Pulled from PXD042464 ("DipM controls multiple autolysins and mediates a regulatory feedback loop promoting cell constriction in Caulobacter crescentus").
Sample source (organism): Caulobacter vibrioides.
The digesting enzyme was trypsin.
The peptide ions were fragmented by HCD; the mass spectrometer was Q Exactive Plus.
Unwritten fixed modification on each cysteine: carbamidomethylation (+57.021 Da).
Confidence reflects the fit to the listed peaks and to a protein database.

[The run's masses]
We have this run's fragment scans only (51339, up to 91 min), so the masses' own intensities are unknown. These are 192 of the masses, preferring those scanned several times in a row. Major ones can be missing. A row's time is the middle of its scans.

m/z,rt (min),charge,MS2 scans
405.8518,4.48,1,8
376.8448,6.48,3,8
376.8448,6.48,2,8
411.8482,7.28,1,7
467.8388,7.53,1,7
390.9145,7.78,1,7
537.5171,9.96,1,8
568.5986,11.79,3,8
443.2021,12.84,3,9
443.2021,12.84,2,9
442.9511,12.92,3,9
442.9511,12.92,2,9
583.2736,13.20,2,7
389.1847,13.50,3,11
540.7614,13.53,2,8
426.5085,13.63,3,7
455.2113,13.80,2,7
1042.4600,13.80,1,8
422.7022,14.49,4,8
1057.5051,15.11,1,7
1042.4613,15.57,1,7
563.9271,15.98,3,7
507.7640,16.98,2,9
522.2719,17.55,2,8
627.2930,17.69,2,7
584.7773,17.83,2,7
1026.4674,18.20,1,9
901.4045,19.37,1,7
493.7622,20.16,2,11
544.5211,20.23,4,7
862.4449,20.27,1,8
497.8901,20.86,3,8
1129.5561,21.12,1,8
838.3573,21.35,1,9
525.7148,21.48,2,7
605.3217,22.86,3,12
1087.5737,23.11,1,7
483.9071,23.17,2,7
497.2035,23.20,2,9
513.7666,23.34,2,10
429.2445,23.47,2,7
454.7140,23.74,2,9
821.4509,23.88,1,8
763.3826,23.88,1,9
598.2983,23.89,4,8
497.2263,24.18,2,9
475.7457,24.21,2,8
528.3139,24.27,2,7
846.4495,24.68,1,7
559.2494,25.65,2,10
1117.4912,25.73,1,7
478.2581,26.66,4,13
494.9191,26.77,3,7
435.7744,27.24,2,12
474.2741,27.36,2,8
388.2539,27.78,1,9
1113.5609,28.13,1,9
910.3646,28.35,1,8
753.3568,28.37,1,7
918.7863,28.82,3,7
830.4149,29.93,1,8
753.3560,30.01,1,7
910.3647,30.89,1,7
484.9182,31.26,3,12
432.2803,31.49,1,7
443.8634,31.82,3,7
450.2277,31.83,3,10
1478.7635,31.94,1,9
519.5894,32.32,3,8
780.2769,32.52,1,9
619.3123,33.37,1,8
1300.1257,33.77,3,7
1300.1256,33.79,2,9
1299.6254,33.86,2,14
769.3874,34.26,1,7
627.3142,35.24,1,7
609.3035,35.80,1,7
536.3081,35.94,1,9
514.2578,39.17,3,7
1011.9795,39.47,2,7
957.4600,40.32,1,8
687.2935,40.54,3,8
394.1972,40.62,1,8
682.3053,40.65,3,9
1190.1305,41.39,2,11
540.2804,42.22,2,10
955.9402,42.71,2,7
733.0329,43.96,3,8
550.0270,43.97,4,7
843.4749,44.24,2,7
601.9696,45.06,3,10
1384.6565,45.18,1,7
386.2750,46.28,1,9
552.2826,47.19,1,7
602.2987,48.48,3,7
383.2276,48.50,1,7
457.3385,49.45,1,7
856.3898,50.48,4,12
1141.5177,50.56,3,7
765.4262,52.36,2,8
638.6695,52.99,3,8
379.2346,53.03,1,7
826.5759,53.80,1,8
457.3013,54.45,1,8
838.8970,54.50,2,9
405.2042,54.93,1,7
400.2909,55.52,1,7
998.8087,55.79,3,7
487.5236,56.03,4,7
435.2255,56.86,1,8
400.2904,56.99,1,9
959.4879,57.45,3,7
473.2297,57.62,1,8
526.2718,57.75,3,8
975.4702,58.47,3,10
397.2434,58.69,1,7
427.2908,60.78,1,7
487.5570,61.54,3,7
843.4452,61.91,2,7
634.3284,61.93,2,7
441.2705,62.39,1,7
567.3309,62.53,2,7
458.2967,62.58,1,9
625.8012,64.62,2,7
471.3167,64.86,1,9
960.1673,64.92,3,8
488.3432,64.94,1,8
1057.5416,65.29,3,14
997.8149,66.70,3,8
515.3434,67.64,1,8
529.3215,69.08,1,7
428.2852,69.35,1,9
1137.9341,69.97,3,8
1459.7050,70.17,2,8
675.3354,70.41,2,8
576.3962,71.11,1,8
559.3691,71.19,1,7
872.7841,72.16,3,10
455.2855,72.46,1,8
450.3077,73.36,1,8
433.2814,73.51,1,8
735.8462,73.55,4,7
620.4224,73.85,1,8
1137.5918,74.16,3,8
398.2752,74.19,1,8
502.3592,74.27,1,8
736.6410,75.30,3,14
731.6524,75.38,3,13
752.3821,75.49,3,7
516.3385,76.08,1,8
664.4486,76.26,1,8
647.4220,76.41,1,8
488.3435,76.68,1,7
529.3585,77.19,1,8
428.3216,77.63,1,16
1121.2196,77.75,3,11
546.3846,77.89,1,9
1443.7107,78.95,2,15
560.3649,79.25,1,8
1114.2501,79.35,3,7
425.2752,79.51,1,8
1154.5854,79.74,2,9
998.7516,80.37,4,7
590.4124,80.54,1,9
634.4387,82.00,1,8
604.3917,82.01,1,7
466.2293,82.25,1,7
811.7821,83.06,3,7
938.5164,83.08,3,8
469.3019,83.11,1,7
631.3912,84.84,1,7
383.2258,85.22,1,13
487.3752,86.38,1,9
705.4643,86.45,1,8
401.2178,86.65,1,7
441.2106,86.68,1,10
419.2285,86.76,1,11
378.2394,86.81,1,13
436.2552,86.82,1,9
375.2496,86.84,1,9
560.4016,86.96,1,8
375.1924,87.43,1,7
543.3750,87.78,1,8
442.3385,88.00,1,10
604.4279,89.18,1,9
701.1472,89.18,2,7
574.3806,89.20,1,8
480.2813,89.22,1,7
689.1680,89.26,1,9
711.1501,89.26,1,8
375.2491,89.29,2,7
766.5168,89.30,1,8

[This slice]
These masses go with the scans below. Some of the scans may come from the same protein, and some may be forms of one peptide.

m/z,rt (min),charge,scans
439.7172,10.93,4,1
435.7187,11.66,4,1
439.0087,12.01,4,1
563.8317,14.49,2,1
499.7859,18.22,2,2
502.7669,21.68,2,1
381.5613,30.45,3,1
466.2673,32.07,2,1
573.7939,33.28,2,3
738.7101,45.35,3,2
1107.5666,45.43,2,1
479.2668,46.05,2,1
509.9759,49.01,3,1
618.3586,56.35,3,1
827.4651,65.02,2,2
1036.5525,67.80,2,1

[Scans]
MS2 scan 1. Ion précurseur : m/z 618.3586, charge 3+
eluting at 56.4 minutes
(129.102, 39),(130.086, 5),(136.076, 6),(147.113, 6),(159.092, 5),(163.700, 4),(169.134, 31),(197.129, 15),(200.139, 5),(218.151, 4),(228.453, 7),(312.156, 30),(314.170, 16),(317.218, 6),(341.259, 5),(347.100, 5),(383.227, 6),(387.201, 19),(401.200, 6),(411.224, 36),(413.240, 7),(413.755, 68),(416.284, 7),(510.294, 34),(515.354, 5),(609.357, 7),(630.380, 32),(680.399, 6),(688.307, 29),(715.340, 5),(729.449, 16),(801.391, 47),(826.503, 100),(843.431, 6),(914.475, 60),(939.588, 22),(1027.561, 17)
Call: AKAAGCELLLPVDVVVAK (almost certain)
Assigned peaks:
(129.102, 39) <y1-H2O>,(130.086, 5) <y1-NH3>,(136.076, 6) <unassigned>,(147.113, 6) <y1>,(159.092, 5) <unassigned>,(163.700, 4) <unassigned>,(169.134, 31) <internal-PV-CO>,(197.129, 15) <internal-PV>,(200.139, 5) <b2>,(218.151, 4) <y2>,(228.453, 7) <unassigned>,(312.156, 30) <internal-PVD>,(314.170, 16) <internal-VDV>,(317.218, 6) <y3>,(341.259, 5) <unassigned>,(347.100, 5) <internal-GCE>,(383.227, 6) <unassigned>,(387.201, 19) <unassigned>,(401.200, 6) <b8(2+)>,(411.224, 36) <internal-PVDV>,(413.240, 7) <internal-VDVV>,(413.755, 68) <y8(2+)>,(416.284, 7) <y4>,(510.294, 34) <internal-PVDVV>,(515.354, 5) <y5>,(609.357, 7) <internal-PVDVVV>,(630.380, 32) <y6>,(680.399, 6) <unassigned>,(688.307, 29) <b7>,(715.340, 5) <unassigned>,(729.449, 16) <y7>,(801.391, 47) <b8>,(826.503, 100) <y8>,(843.431, 6) <unassigned>,(914.475, 60) <b9>,(939.588, 22) <y9>,(1027.561, 17) <b10>

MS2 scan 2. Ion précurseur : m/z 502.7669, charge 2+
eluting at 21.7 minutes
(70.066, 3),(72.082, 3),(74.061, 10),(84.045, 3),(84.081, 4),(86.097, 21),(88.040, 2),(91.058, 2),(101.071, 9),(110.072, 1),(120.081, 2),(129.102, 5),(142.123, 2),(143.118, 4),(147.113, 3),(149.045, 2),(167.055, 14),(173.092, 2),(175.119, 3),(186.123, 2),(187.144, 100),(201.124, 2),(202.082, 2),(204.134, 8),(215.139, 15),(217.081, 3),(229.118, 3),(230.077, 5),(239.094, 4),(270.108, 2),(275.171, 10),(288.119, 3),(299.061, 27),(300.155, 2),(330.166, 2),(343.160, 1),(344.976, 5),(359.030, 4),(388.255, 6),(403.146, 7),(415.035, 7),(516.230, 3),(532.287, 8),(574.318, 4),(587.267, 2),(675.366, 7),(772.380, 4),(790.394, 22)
Call: TLDTADLAGK (almost certain)
Assigned peaks:
(70.066, 3) <unassigned>,(72.082, 3) <unassigned>,(74.061, 10) <a1>,(84.045, 3) <unassigned>,(84.081, 4) <K-NH3 immonium>,(86.097, 21) <L/I immonium>,(88.040, 2) <D immonium>,(91.058, 2) <unassigned>,(101.071, 9) <unassigned>,(110.072, 1) <unassigned>,(120.081, 2) <unassigned>,(129.102, 5) <y1-H2O>,(142.123, 2) <unassigned>,(143.118, 4) <unassigned>,(147.113, 3) <y1>,(149.045, 2) <unassigned>,(167.055, 14) <unassigned>,(173.092, 2) <internal-TA>,(175.119, 3) <unassigned>,(186.123, 2) <y2-H2O>,(187.144, 100) <a2>,(201.124, 2) <internal-LD-CO>,(202.082, 2) <unassigned>,(204.134, 8) <y2>,(215.139, 15) <b2>,(217.081, 3) <internal-DT>,(229.118, 3) <internal-LD>,(230.077, 5) <unassigned>,(239.094, 4) <unassigned>,(270.108, 2) <internal-DTA-H2O>,(275.171, 10) <y3>,(288.119, 3) <internal-DTA>,(299.061, 27) <unassigned>,(300.155, 2) <internal-ADL>,(330.166, 2) <b3>,(343.160, 1) <unassigned>,(344.976, 5) <unassigned>,(359.030, 4) <unassigned>,(388.255, 6) <y4>,(403.146, 7) <internal-DTAD>,(415.035, 7) <unassigned>,(516.230, 3) <unassigned>,(532.287, 8) <unassigned>,(574.318, 4) <y6>,(587.267, 2) <unassigned>,(675.366, 7) <y7>,(772.380, 4) <y8-H2O>,(790.394, 22) <y8>

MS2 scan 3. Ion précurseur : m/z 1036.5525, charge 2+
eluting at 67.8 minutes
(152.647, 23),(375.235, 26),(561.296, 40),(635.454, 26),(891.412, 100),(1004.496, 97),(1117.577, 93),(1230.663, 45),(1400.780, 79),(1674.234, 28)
Call: LDLNSEGLLLLTNDGELSR (highly likely)
Assigned peaks:
(152.647, 23) <unassigned>,(375.235, 26) <y3>,(561.296, 40) <y5>,(635.454, 26) <unassigned>,(891.412, 100) <y8>,(1004.496, 97) <y9>,(1117.577, 93) <y10>,(1230.663, 45) <y11>,(1400.780, 79) <y13>,(1674.234, 28) <unassigned>

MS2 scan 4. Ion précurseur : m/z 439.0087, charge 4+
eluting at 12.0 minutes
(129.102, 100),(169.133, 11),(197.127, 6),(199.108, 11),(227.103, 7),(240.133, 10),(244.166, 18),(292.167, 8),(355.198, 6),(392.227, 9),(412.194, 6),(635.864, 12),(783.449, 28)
Call: KPEKPVYKPGWAKPK (highly likely)
Assigned peaks:
(129.102, 100) <y1-H2O>,(169.133, 11) <unassigned>,(197.127, 6) <unassigned>,(199.108, 11) <unassigned>,(227.103, 7) <unassigned>,(240.133, 10) <unassigned>,(244.166, 18) <y2>,(292.167, 8) <unassigned>,(355.198, 6) <b3>,(392.227, 9) <y7(2+)>,(412.194, 6) <internal-PGWA>,(635.864, 12) <y11(2+)>,(783.449, 28) <y7>

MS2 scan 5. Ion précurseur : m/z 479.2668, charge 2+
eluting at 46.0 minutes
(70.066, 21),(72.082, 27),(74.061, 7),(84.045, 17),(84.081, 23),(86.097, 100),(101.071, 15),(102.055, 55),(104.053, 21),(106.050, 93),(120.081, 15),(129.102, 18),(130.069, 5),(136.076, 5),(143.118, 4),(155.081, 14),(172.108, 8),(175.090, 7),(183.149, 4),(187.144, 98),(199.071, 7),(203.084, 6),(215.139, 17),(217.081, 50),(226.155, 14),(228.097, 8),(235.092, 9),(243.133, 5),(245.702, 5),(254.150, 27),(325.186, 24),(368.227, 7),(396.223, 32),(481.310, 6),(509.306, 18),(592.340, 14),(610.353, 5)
Call: TLPGVAALES (highly likely)
Assigned peaks:
(70.066, 21) <P immonium>,(72.082, 27) <V immonium>,(74.061, 7) <a1>,(84.045, 17) <E-H2O immonium>,(84.081, 23) <unassigned>,(86.097, 100) <L/I immonium>,(101.071, 15) <unassigned>,(102.055, 55) <E immonium>,(104.053, 21) <unassigned>,(106.050, 93) <y1>,(120.081, 15) <unassigned>,(129.102, 18) <unassigned>,(130.069, 5) <unassigned>,(136.076, 5) <unassigned>,(143.118, 4) <unassigned>,(155.081, 14) <internal-PG>,(172.108, 8) <unassigned>,(175.090, 7) <unassigned>,(183.149, 4) <unassigned>,(187.144, 98) <a2>,(199.071, 7) <unassigned>,(203.084, 6) <unassigned>,(215.139, 17) <b2>,(217.081, 50) <y2-H2O>,(226.155, 14) <unassigned>,(228.097, 8) <unassigned>,(235.092, 9) <y2>,(243.133, 5) <internal-LE>,(245.702, 5) <unassigned>,(254.150, 27) <internal-PGV>,(325.186, 24) <internal-PGVA>,(368.227, 7) <unassigned>,(396.223, 32) <internal-PGVAA>,(481.310, 6) <unassigned>,(509.306, 18) <internal-PGVAAL>,(592.340, 14) <b7-H2O>,(610.353, 5) <b7>

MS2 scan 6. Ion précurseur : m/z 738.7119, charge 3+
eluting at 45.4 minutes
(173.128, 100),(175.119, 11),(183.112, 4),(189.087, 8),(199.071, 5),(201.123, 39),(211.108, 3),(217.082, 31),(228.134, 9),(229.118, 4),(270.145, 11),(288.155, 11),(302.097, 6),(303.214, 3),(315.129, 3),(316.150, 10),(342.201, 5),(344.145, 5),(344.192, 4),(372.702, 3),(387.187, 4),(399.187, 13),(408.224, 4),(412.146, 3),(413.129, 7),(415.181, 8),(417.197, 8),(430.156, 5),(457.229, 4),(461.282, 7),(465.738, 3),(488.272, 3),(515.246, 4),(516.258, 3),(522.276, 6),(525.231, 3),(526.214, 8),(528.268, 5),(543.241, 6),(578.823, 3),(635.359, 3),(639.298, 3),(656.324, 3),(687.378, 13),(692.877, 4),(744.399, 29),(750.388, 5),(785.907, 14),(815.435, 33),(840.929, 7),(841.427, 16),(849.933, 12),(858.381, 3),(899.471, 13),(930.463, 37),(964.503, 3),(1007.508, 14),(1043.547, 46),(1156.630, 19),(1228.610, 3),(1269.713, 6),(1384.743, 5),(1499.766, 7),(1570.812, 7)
Call: SLSEVQADDLILDAGPESAKR (almost certain)
Assigned peaks:
(173.128, 100) <a2>,(175.119, 11) <y1>,(183.112, 4) <b2-H2O>,(189.087, 8) <internal-SE-CO>,(199.071, 5) <internal-SE-H2O>,(201.123, 39) <b2>,(211.108, 3) <internal-EV-H2O>,(217.082, 31) <internal-SE>,(228.134, 9) <internal-VQ>,(229.118, 4) <internal-EV>,(270.145, 11) <b3-H2O>,(288.155, 11) <b3>,(302.097, 6) <internal-ADD>,(303.214, 3) <y2>,(315.129, 3) <internal-QAD>,(316.150, 10) <internal-SEV>,(342.201, 5) <internal-DLI>,(344.145, 5) <internal-DDL>,(344.192, 4) <y6(2+)>,(372.702, 3) <y7(2+)>,(387.187, 4) <unassigned>,(399.187, 13) <b4-H2O>,(408.224, 4) <y8(2+)>,(412.146, 3) <unassigned>,(413.129, 7) <unassigned>,(415.181, 8) <internal-ADDL>,(417.197, 8) <b4>,(430.156, 5) <internal-QADD>,(457.229, 4) <internal-DDLI>,(461.282, 7) <y4>,(465.738, 3) <y9(2+)>,(488.272, 3) <unassigned>,(515.246, 4) <unassigned>,(516.258, 3) <unassigned>,(522.276, 6) <y10(2+)>,(525.231, 3) <unassigned>,(526.214, 8) <unassigned>,(528.268, 5) <unassigned>,(543.241, 6) <unassigned>,(578.823, 3) <y11(2+)>,(635.359, 3) <y12(2+)>,(639.298, 3) <unassigned>,(656.324, 3) <unassigned>,(687.378, 13) <y6>,(692.877, 4) <y13(2+)>,(744.399, 29) <y7>,(750.388, 5) <y14(2+)>,(785.907, 14) <y15(2+)>,(815.435, 33) <y8>,(840.929, 7) <y16-H2O(2+)>,(841.427, 16) <y16-NH3(2+)>,(849.933, 12) <y16(2+)>,(858.381, 3) <unassigned>,(899.471, 13) <y17(2+)>,(930.463, 37) <y9>,(964.503, 3) <unassigned>,(1007.508, 14) <y19(2+)>,(1043.547, 46) <y10>,(1156.630, 19) <y11>,(1228.610, 3) <unassigned>,(1269.713, 6) <y12>,(1384.743, 5) <y13>,(1499.766, 7) <y14>,(1570.812, 7) <y15>

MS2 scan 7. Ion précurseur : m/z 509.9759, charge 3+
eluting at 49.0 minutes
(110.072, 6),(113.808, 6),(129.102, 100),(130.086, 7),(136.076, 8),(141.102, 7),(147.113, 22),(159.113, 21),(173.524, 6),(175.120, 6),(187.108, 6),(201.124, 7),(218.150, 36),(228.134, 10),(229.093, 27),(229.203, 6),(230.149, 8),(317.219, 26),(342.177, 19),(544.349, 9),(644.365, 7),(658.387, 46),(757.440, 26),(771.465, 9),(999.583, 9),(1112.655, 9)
Call: VSTKLDLLNNLVAK (almost certain)
Assigned peaks:
(110.072, 6) <unassigned>,(113.808, 6) <unassigned>,(129.102, 100) <y1-H2O>,(130.086, 7) <y1-NH3>,(136.076, 8) <unassigned>,(141.102, 7) <unassigned>,(147.113, 22) <y1>,(159.113, 21) <y3(2+)>,(173.524, 6) <unassigned>,(175.120, 6) <unassigned>,(187.108, 6) <b2>,(201.124, 7) <y2-NH3>,(218.150, 36) <y2>,(228.134, 10) <internal-LN>,(229.093, 27) <internal-NN>,(229.203, 6) <unassigned>,(230.149, 8) <internal-TK>,(317.219, 26) <y3>,(342.177, 19) <internal-LNN>,(544.349, 9) <y5>,(644.365, 7) <b6>,(658.387, 46) <y6>,(757.440, 26) <b7>,(771.465, 9) <y7>,(999.583, 9) <y9>,(1112.655, 9) <y10>

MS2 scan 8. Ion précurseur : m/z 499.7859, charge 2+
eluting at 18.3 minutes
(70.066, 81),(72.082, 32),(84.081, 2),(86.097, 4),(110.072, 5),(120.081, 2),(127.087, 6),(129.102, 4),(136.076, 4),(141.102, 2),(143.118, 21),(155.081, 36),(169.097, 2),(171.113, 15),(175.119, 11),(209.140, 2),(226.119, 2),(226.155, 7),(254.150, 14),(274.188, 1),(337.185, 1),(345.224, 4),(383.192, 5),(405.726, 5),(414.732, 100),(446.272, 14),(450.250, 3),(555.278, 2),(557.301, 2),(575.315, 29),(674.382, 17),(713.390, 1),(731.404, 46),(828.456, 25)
Call: VAPGVETAVR (almost certain)
Assigned peaks:
(70.066, 81) <P immonium>,(72.082, 32) <V immonium>,(84.081, 2) <unassigned>,(86.097, 4) <unassigned>,(110.072, 5) <unassigned>,(120.081, 2) <unassigned>,(127.087, 6) <internal-PG-CO>,(129.102, 4) <unassigned>,(136.076, 4) <unassigned>,(141.102, 2) <internal-AP-CO>,(143.118, 21) <a2>,(155.081, 36) <internal-PG>,(169.097, 2) <internal-AP>,(171.113, 15) <b2>,(175.119, 11) <y1>,(209.140, 2) <unassigned>,(226.119, 2) <internal-APG>,(226.155, 7) <unassigned>,(254.150, 14) <internal-PGV>,(274.188, 1) <y2>,(337.185, 1) <unassigned>,(345.224, 4) <y3>,(383.192, 5) <internal-PGVE>,(405.726, 5) <y8-H2O(2+)>,(414.732, 100) <y8(2+)>,(446.272, 14) <y4>,(450.250, 3) <y9(2+)>,(555.278, 2) <internal-PGVETA>,(557.301, 2) <y5-H2O>,(575.315, 29) <y5>,(674.382, 17) <y6>,(713.390, 1) <y7-H2O>,(731.404, 46) <y7>,(828.456, 25) <y8>

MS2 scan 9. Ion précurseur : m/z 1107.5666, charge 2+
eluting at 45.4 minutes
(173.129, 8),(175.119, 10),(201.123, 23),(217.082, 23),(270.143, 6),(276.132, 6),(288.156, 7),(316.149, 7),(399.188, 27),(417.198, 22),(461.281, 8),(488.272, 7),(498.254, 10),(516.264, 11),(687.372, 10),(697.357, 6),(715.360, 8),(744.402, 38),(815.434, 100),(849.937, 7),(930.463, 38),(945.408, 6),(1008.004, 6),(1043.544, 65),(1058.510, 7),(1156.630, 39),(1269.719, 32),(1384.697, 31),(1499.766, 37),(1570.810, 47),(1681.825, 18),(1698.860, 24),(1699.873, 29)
The same neutral mass as scan 6, at another charge and at about the same time. The peaks in common include scan 6's y8, y9, y10, y11, y12, y14, y15 and y16(2+).
Call: SLSEVQADDLILDAGPESAKR (almost certain)
Assigned peaks:
(173.129, 8) <a2>,(175.119, 10) <y1>,(201.123, 23) <b2>,(217.082, 23) <internal-SE>,(270.143, 6) <b3-H2O>,(276.132, 6) <unassigned>,(288.156, 7) <b3>,(316.149, 7) <internal-SEV>,(399.188, 27) <b4-H2O>,(417.198, 22) <b4>,(461.281, 8) <y4>,(488.272, 7) <a5>,(498.254, 10) <b5-H2O>,(516.264, 11) <b5>,(687.372, 10) <y6>,(697.357, 6) <b7-H2O>,(715.360, 8) <b7>,(744.402, 38) <y7>,(815.434, 100) <y8>,(849.937, 7) <y16(2+)>,(930.463, 38) <y9>,(945.408, 6) <b9>,(1008.004, 6) <unassigned>,(1043.544, 65) <y10>,(1058.510, 7) <b10>,(1156.630, 39) <y11>,(1269.719, 32) <y12>,(1384.697, 31) <unassigned>,(1499.766, 37) <y14>,(1570.810, 47) <y15>,(1681.825, 18) <y16-NH3>,(1698.860, 24) <y16>,(1699.873, 29) <y16 M+1>

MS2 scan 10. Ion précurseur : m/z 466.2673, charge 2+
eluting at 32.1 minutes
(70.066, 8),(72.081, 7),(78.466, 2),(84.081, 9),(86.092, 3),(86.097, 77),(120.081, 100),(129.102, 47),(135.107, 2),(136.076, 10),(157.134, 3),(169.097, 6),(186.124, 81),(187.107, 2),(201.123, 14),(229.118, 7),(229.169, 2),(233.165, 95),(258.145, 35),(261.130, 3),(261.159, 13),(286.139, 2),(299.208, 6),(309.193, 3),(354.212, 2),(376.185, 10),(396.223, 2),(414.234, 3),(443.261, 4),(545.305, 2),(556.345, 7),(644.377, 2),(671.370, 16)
Call: FIDIGKPAA (highly likely)
Assigned peaks:
(70.066, 8) <P immonium>,(72.081, 7) <unassigned>,(78.466, 2) <unassigned>,(84.081, 9) <K-NH3 immonium>,(86.092, 3) <unassigned>,(86.097, 77) <L/I immonium>,(120.081, 100) <F immonium>,(129.102, 47) <unassigned>,(135.107, 2) <unassigned>,(136.076, 10) <unassigned>,(157.134, 3) <unassigned>,(169.097, 6) <internal-PA>,(186.124, 81) <internal-GK>,(187.107, 2) <unassigned>,(201.123, 14) <internal-ID-CO>,(229.118, 7) <internal-ID>,(229.169, 2) <unassigned>,(233.165, 95) <a2>,(258.145, 35) <y3>,(261.130, 3) <unassigned>,(261.159, 13) <b2>,(286.139, 2) <internal-DIG>,(299.208, 6) <internal-IGK>,(309.193, 3) <unassigned>,(354.212, 2) <internal-GKPA>,(376.185, 10) <b3>,(396.223, 2) <unassigned>,(414.234, 3) <internal-DIGK>,(443.261, 4) <y5>,(545.305, 2) <unassigned>,(556.345, 7) <y6>,(644.377, 2) <unassigned>,(671.370, 16) <y7>

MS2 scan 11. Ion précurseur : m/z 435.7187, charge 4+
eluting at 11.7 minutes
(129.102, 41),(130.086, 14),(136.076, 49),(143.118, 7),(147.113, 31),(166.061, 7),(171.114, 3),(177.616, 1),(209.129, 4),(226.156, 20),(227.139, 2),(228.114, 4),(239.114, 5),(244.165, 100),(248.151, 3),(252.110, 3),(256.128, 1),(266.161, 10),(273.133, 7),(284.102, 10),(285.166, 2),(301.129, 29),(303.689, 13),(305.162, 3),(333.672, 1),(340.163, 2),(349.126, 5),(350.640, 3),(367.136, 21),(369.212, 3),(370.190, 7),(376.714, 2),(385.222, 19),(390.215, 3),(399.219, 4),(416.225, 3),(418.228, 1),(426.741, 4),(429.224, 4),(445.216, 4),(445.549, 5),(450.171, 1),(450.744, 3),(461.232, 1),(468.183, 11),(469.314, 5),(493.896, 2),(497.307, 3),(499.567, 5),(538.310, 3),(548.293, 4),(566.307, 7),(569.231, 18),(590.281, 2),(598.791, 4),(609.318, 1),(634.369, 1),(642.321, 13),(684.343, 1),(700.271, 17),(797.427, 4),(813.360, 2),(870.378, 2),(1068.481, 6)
Call: YHKPTGLMTTHNDPK (almost certain)
Assigned peaks:
(129.102, 41) <y1-H2O>,(130.086, 14) <y1-NH3>,(136.076, 49) <Y immonium>,(143.118, 7) <internal-GL-CO>,(147.113, 31) <y1>,(166.061, 7) <unassigned>,(171.114, 3) <internal-GL>,(177.616, 1) <unassigned>,(209.129, 4) <unassigned>,(226.156, 20) <y2-H2O>,(227.139, 2) <y2-NH3>,(228.114, 4) <y4-H2O(2+)>,(239.114, 5) <internal-TH>,(244.165, 100) <y2>,(248.151, 3) <unassigned>,(252.110, 3) <internal-HN>,(256.128, 1) <internal-PTG>,(266.161, 10) <internal-HK>,(273.133, 7) <a2>,(284.102, 10) <unassigned>,(285.166, 2) <unassigned>,(301.129, 29) <b2>,(303.689, 13) <unassigned>,(305.162, 3) <b5-H2O(2+)>,(333.672, 1) <b6-H2O(2+)>,(340.163, 2) <internal-TTH>,(349.126, 5) <unassigned>,(350.640, 3) <unassigned>,(367.136, 21) <internal-HND>,(369.212, 3) <internal-PTGL>,(370.190, 7) <unassigned>,(376.714, 2) <unassigned>,(385.222, 19) <unassigned>,(390.215, 3) <b7-H2O(2+)>,(399.219, 4) <b7(2+)>,(416.225, 3) <unassigned>,(418.228, 1) <unassigned>,(426.741, 4) <unassigned>,(429.224, 4) <b3>,(445.216, 4) <unassigned>,(445.549, 5) <unassigned>,(450.171, 1) <unassigned>,(450.744, 3) <unassigned>,(461.232, 1) <b12(3+)>,(468.183, 11) <internal-THND>,(469.314, 5) <unassigned>,(493.896, 2) <unassigned>,(497.307, 3) <unassigned>,(499.567, 5) <b13(3+)>,(538.310, 3) <unassigned>,(548.293, 4) <unassigned>,(566.307, 7) <unassigned>,(569.231, 18) <unassigned>,(590.281, 2) <unassigned>,(598.791, 4) <y11-H2O(2+)>,(609.318, 1) <b5-H2O>,(634.369, 1) <unassigned>,(642.321, 13) <unassigned>,(684.343, 1) <b6>,(700.271, 17) <unassigned>,(797.427, 4) <b7>,(813.360, 2) <unassigned>,(870.378, 2) <unassigned>,(1068.481, 6) <unassigned>

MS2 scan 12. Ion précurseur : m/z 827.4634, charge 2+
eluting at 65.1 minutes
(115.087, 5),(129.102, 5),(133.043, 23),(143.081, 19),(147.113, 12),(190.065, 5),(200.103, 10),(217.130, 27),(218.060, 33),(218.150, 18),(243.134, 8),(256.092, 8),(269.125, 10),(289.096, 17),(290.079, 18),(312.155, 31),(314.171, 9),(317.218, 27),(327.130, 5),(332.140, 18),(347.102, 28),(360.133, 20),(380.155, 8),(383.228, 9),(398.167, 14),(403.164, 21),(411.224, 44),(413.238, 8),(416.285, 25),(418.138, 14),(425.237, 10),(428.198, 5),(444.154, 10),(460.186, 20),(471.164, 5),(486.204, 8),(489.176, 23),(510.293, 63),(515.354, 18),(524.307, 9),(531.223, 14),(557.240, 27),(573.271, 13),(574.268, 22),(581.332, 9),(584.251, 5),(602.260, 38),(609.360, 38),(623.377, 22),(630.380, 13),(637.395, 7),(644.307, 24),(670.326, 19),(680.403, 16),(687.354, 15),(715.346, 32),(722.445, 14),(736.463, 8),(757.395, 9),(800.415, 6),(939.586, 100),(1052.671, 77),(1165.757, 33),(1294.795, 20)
Against scan 1, this peptide measures about 199.14 Da lighter. Recurring here: that scan's y1, y2, y3, y4, y5, y6 and y9. Moved by the same mass: scan 1's b7 to 489.176 (b5 here), b8 to 602.260 (b6 here), b9 to 715.346 (b7 here).
Call: AAGCELLLPVDVVVAK (almost certain)
Assigned peaks:
(115.087, 5) <a2>,(129.102, 5) <y1-H2O>,(133.043, 23) <C(cam) immonium>,(143.081, 19) <b2>,(147.113, 12) <y1>,(190.065, 5) <internal-GC-CO>,(200.103, 10) <b3>,(217.130, 27) <unassigned>,(218.060, 33) <internal-GC>,(218.150, 18) <y2>,(243.134, 8) <internal-EL>,(256.092, 8) <unassigned>,(269.125, 10) <unassigned>,(289.096, 17) <internal-AGC>,(290.079, 18) <internal-CE>,(312.155, 31) <internal-PVD>,(314.171, 9) <internal-VDV>,(317.218, 27) <y3>,(327.130, 5) <unassigned>,(332.140, 18) <a4>,(347.102, 28) <internal-GCE>,(360.133, 20) <b4>,(380.155, 8) <unassigned>,(383.228, 9) <unassigned>,(398.167, 14) <unassigned>,(403.164, 21) <internal-CEL>,(411.224, 44) <internal-PVDV>,(413.238, 8) <internal-VDVV>,(416.285, 25) <y4>,(418.138, 14) <internal-AGCE>,(425.237, 10) <internal-LPVD>,(428.198, 5) <unassigned>,(444.154, 10) <unassigned>,(460.186, 20) <internal-GCEL>,(471.164, 5) <b5-H2O>,(486.204, 8) <unassigned>,(489.176, 23) <b5>,(510.293, 63) <internal-PVDVV>,(515.354, 18) <y5>,(524.307, 9) <unassigned>,(531.223, 14) <unassigned>,(557.240, 27) <unassigned>,(573.271, 13) <unassigned>,(574.268, 22) <a6>,(581.332, 9) <unassigned>,(584.251, 5) <b6-H2O>,(602.260, 38) <b6>,(609.360, 38) <internal-PVDVVV>,(623.377, 22) <unassigned>,(630.380, 13) <y6>,(637.395, 7) <unassigned>,(644.307, 24) <unassigned>,(670.326, 19) <unassigned>,(680.403, 16) <unassigned>,(687.354, 15) <unassigned>,(715.346, 32) <b7>,(722.445, 14) <unassigned>,(736.463, 8) <unassigned>,(757.395, 9) <unassigned>,(800.415, 6) <unassigned>,(939.586, 100) <y9>,(1052.671, 77) <y10>,(1165.757, 33) <y11>,(1294.795, 20) <y12>

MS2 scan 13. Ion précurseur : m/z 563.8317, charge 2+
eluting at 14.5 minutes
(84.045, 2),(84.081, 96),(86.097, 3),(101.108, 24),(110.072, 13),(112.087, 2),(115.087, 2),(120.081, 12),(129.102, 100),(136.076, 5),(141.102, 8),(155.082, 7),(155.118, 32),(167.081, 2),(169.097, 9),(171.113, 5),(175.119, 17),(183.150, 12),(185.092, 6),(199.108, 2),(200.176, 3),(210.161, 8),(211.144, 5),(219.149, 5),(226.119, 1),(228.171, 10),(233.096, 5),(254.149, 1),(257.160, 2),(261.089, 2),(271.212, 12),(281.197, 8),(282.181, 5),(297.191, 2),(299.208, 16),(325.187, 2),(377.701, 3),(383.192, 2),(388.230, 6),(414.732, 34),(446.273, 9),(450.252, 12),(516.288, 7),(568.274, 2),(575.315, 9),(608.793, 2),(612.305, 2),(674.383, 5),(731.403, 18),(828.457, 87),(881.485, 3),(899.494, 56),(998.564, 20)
Relative to scan 8, this peptide measures about 128.09 Da heavier. Recurring here: scan 8's y1, y4, y5, y6, y7, y8, y8(2+) and y9(2+). Moved by the same mass: scan 8's b2 to 299.208 (b3 here).
Call: KVAPGVETAVR (almost certain)
Assigned peaks:
(84.045, 2) <E-H2O immonium>,(84.081, 96) <K-NH3 immonium>,(86.097, 3) <unassigned>,(101.108, 24) <a1>,(110.072, 13) <unassigned>,(112.087, 2) <R-NH3 immonium>,(115.087, 2) <unassigned>,(120.081, 12) <unassigned>,(129.102, 100) <unassigned>,(136.076, 5) <unassigned>,(141.102, 8) <internal-AP-CO>,(155.082, 7) <internal-PG>,(155.118, 32) <unassigned>,(167.081, 2) <unassigned>,(169.097, 9) <internal-AP>,(171.113, 5) <internal-VA>,(175.119, 17) <y1>,(183.150, 12) <unassigned>,(185.092, 6) <unassigned>,(199.108, 2) <unassigned>,(200.176, 3) <a2>,(210.161, 8) <b2-H2O>,(211.144, 5) <b2-NH3>,(219.149, 5) <unassigned>,(226.119, 1) <internal-APG>,(228.171, 10) <b2>,(233.096, 5) <unassigned>,(254.149, 1) <internal-PGV>,(257.160, 2) <y2-NH3>,(261.089, 2) <unassigned>,(271.212, 12) <a3>,(281.197, 8) <b3-H2O>,(282.181, 5) <b3-NH3>,(297.191, 2) <unassigned>,(299.208, 16) <b3>,(325.187, 2) <internal-VAPG>,(377.701, 3) <unassigned>,(383.192, 2) <internal-PGVE>,(388.230, 6) <unassigned>,(414.732, 34) <y8(2+)>,(446.273, 9) <y4>,(450.252, 12) <y9(2+)>,(516.288, 7) <unassigned>,(568.274, 2) <unassigned>,(575.315, 9) <y5>,(608.793, 2) <unassigned>,(612.305, 2) <unassigned>,(674.383, 5) <y6>,(731.403, 18) <y7>,(828.457, 87) <y8>,(881.485, 3) <y9-H2O>,(899.494, 56) <y9>,(998.564, 20) <y10>

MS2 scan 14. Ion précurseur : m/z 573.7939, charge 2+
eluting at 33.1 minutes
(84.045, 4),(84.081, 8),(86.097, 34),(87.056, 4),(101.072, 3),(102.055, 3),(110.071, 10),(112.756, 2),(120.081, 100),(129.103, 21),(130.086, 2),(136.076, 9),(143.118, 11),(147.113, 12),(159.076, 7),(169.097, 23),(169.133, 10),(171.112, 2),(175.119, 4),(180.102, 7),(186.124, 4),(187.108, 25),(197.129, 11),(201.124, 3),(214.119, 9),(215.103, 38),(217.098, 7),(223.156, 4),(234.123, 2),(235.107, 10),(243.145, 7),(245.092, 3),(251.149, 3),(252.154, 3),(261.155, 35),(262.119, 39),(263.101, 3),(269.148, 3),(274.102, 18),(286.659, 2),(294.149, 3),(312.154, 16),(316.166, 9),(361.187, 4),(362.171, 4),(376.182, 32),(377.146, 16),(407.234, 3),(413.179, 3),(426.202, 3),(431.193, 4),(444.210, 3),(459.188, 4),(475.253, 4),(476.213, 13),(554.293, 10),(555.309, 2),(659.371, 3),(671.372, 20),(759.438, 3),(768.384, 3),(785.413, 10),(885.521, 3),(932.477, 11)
Call: VDFNVPVDGGK (almost certain)
Assigned peaks:
(84.045, 4) <unassigned>,(84.081, 8) <K-NH3 immonium>,(86.097, 34) <unassigned>,(87.056, 4) <N immonium>,(101.072, 3) <unassigned>,(102.055, 3) <unassigned>,(110.071, 10) <unassigned>,(112.756, 2) <unassigned>,(120.081, 100) <F immonium>,(129.103, 21) <y1-H2O>,(130.086, 2) <y1-NH3>,(136.076, 9) <unassigned>,(143.118, 11) <unassigned>,(147.113, 12) <y1>,(159.076, 7) <unassigned>,(169.097, 23) <unassigned>,(169.133, 10) <internal-VP-CO>,(171.112, 2) <unassigned>,(175.119, 4) <unassigned>,(180.102, 7) <unassigned>,(186.124, 4) <y2-H2O>,(187.108, 25) <a2>,(197.129, 11) <internal-VP>,(201.124, 3) <unassigned>,(214.119, 9) <internal-NV>,(215.103, 38) <b2>,(217.098, 7) <unassigned>,(223.156, 4) <unassigned>,(234.123, 2) <internal-FN-CO>,(235.107, 10) <internal-DF-CO>,(243.145, 7) <y3-H2O>,(245.092, 3) <unassigned>,(251.149, 3) <unassigned>,(252.154, 3) <unassigned>,(261.155, 35) <y3>,(262.119, 39) <internal-FN>,(263.101, 3) <internal-DF>,(269.148, 3) <unassigned>,(274.102, 18) <unassigned>,(286.659, 2) <unassigned>,(294.149, 3) <unassigned>,(312.154, 16) <internal-PVD>,(316.166, 9) <unassigned>,(361.187, 4) <internal-FNV>,(362.171, 4) <b3>,(376.182, 32) <y4>,(377.146, 16) <internal-DFN>,(407.234, 3) <unassigned>,(413.179, 3) <unassigned>,(426.202, 3) <unassigned>,(431.193, 4) <unassigned>,(444.210, 3) <unassigned>,(459.188, 4) <b4-NH3>,(475.253, 4) <y5>,(476.213, 13) <b4>,(554.293, 10) <y6-H2O>,(555.309, 2) <unassigned>,(659.371, 3) <unassigned>,(671.372, 20) <y7>,(759.438, 3) <unassigned>,(768.384, 3) <y8-NH3>,(785.413, 10) <y8>,(885.521, 3) <unassigned>,(932.477, 11) <y9>

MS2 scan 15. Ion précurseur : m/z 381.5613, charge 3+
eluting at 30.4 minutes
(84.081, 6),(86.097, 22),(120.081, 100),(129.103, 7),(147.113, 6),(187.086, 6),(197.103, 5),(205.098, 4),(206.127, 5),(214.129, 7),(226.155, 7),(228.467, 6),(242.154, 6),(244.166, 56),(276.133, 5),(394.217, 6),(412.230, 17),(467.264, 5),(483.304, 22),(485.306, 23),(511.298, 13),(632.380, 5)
Call: GRPTVFGALPK (almost certain)
Assigned peaks:
(84.081, 6) <K-NH3 immonium>,(86.097, 22) <L/I immonium>,(120.081, 100) <F immonium>,(129.103, 7) <y1-H2O>,(147.113, 6) <y1>,(187.086, 6) <unassigned>,(197.103, 5) <b2-NH3>,(205.098, 4) <internal-FG>,(206.127, 5) <unassigned>,(214.129, 7) <b2>,(226.155, 7) <y2-H2O>,(228.467, 6) <unassigned>,(242.154, 6) <unassigned>,(244.166, 56) <y2>,(276.133, 5) <internal-FGA>,(394.217, 6) <b4-H2O>,(412.230, 17) <b4>,(467.264, 5) <unassigned>,(483.304, 22) <a5>,(485.306, 23) <y5>,(511.298, 13) <b5>,(632.380, 5) <y6>

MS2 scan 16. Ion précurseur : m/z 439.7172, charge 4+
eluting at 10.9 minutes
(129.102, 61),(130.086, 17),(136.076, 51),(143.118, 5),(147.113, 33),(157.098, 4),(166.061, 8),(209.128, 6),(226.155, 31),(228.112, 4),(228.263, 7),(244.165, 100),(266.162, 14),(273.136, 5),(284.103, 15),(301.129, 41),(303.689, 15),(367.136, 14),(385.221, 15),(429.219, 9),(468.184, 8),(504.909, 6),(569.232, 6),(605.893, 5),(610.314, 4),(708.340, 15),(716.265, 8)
Compared with scan 11, this peptide measures about 15.99 Da heavier. Recurring here: that scan's b2, b3, y1 and y2.
Call: YHKPTGLM(ox)TTHNDPK (highly likely)
Assigned peaks:
(129.102, 61) <y1-H2O>,(130.086, 17) <y1-NH3>,(136.076, 51) <Y immonium>,(143.118, 5) <unassigned>,(147.113, 33) <y1>,(157.098, 4) <unassigned>,(166.061, 8) <unassigned>,(209.128, 6) <unassigned>,(226.155, 31) <y2-H2O>,(228.112, 4) <unassigned>,(228.263, 7) <unassigned>,(244.165, 100) <y2>,(266.162, 14) <internal-HK>,(273.136, 5) <a2>,(284.103, 15) <unassigned>,(301.129, 41) <b2>,(303.689, 15) <unassigned>,(367.136, 14) <internal-HND>,(385.221, 15) <unassigned>,(429.219, 9) <b3>,(468.184, 8) <internal-THND>,(504.909, 6) <unassigned>,(569.232, 6) <unassigned>,(605.893, 5) <unassigned>,(610.314, 4) <unassigned>,(708.340, 15) <unassigned>,(716.265, 8) <unassigned>

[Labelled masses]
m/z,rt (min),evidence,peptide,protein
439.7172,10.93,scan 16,YHKPTGLM(ox)TTHNDPK,Pseudouridine synthase (A0A0H3C6A3)
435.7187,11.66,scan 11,YHKPTGLMTTHNDPK,Pseudouridine synthase (A0A0H3C6A3)
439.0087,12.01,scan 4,KPEKPVYKPGWAKPK,Pseudouridine synthase (A0A0H3C6A3)
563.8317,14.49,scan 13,KVAPGVETAVR,pgk
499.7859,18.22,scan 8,VAPGVETAVR,pgk
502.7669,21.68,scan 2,TLDTADLAGK,pgk
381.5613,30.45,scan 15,GRPTVFGALPK,Pseudouridine synthase (A0A0H3C6A3)
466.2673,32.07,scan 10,FIDIGKPAA,Pseudouridine synthase (A0A0H3C6A3)
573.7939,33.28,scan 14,VDFNVPVDGGK,pgk
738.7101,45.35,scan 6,SLSEVQADDLILDAGPESAKR,pgk
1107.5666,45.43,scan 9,SLSEVQADDLILDAGPESAKR,pgk
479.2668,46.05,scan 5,TLPGVAALES,pgk
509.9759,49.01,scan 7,VSTKLDLLNNLVAK,pgk
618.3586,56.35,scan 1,AKAAGCELLLPVDVVVAK,pgk
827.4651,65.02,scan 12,AAGCELLLPVDVVVAK,pgk
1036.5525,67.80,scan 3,LDLNSEGLLLLTNDGELSR,Pseudouridine synthase (A0A0H3C6A3)

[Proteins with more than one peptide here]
- Scans 1, 2, 5, 6, 7, 8, 9, 12, 13 and 14: 9 peptides of Phosphoglycerate kinase (pgk, B8H4J9). These scans cover residues 5-14, 20-30, 198-211, 253-302 and 387-396 of its 396 residues.
- Scans 3, 4, 10, 11, 15 and 16: 5 peptides of Pseudouridine synthase (CCNA_00230, A0A0H3C6A3). These scans cover residues 90-115, 126-144, 316-330 and 364-372 of its 412 residues.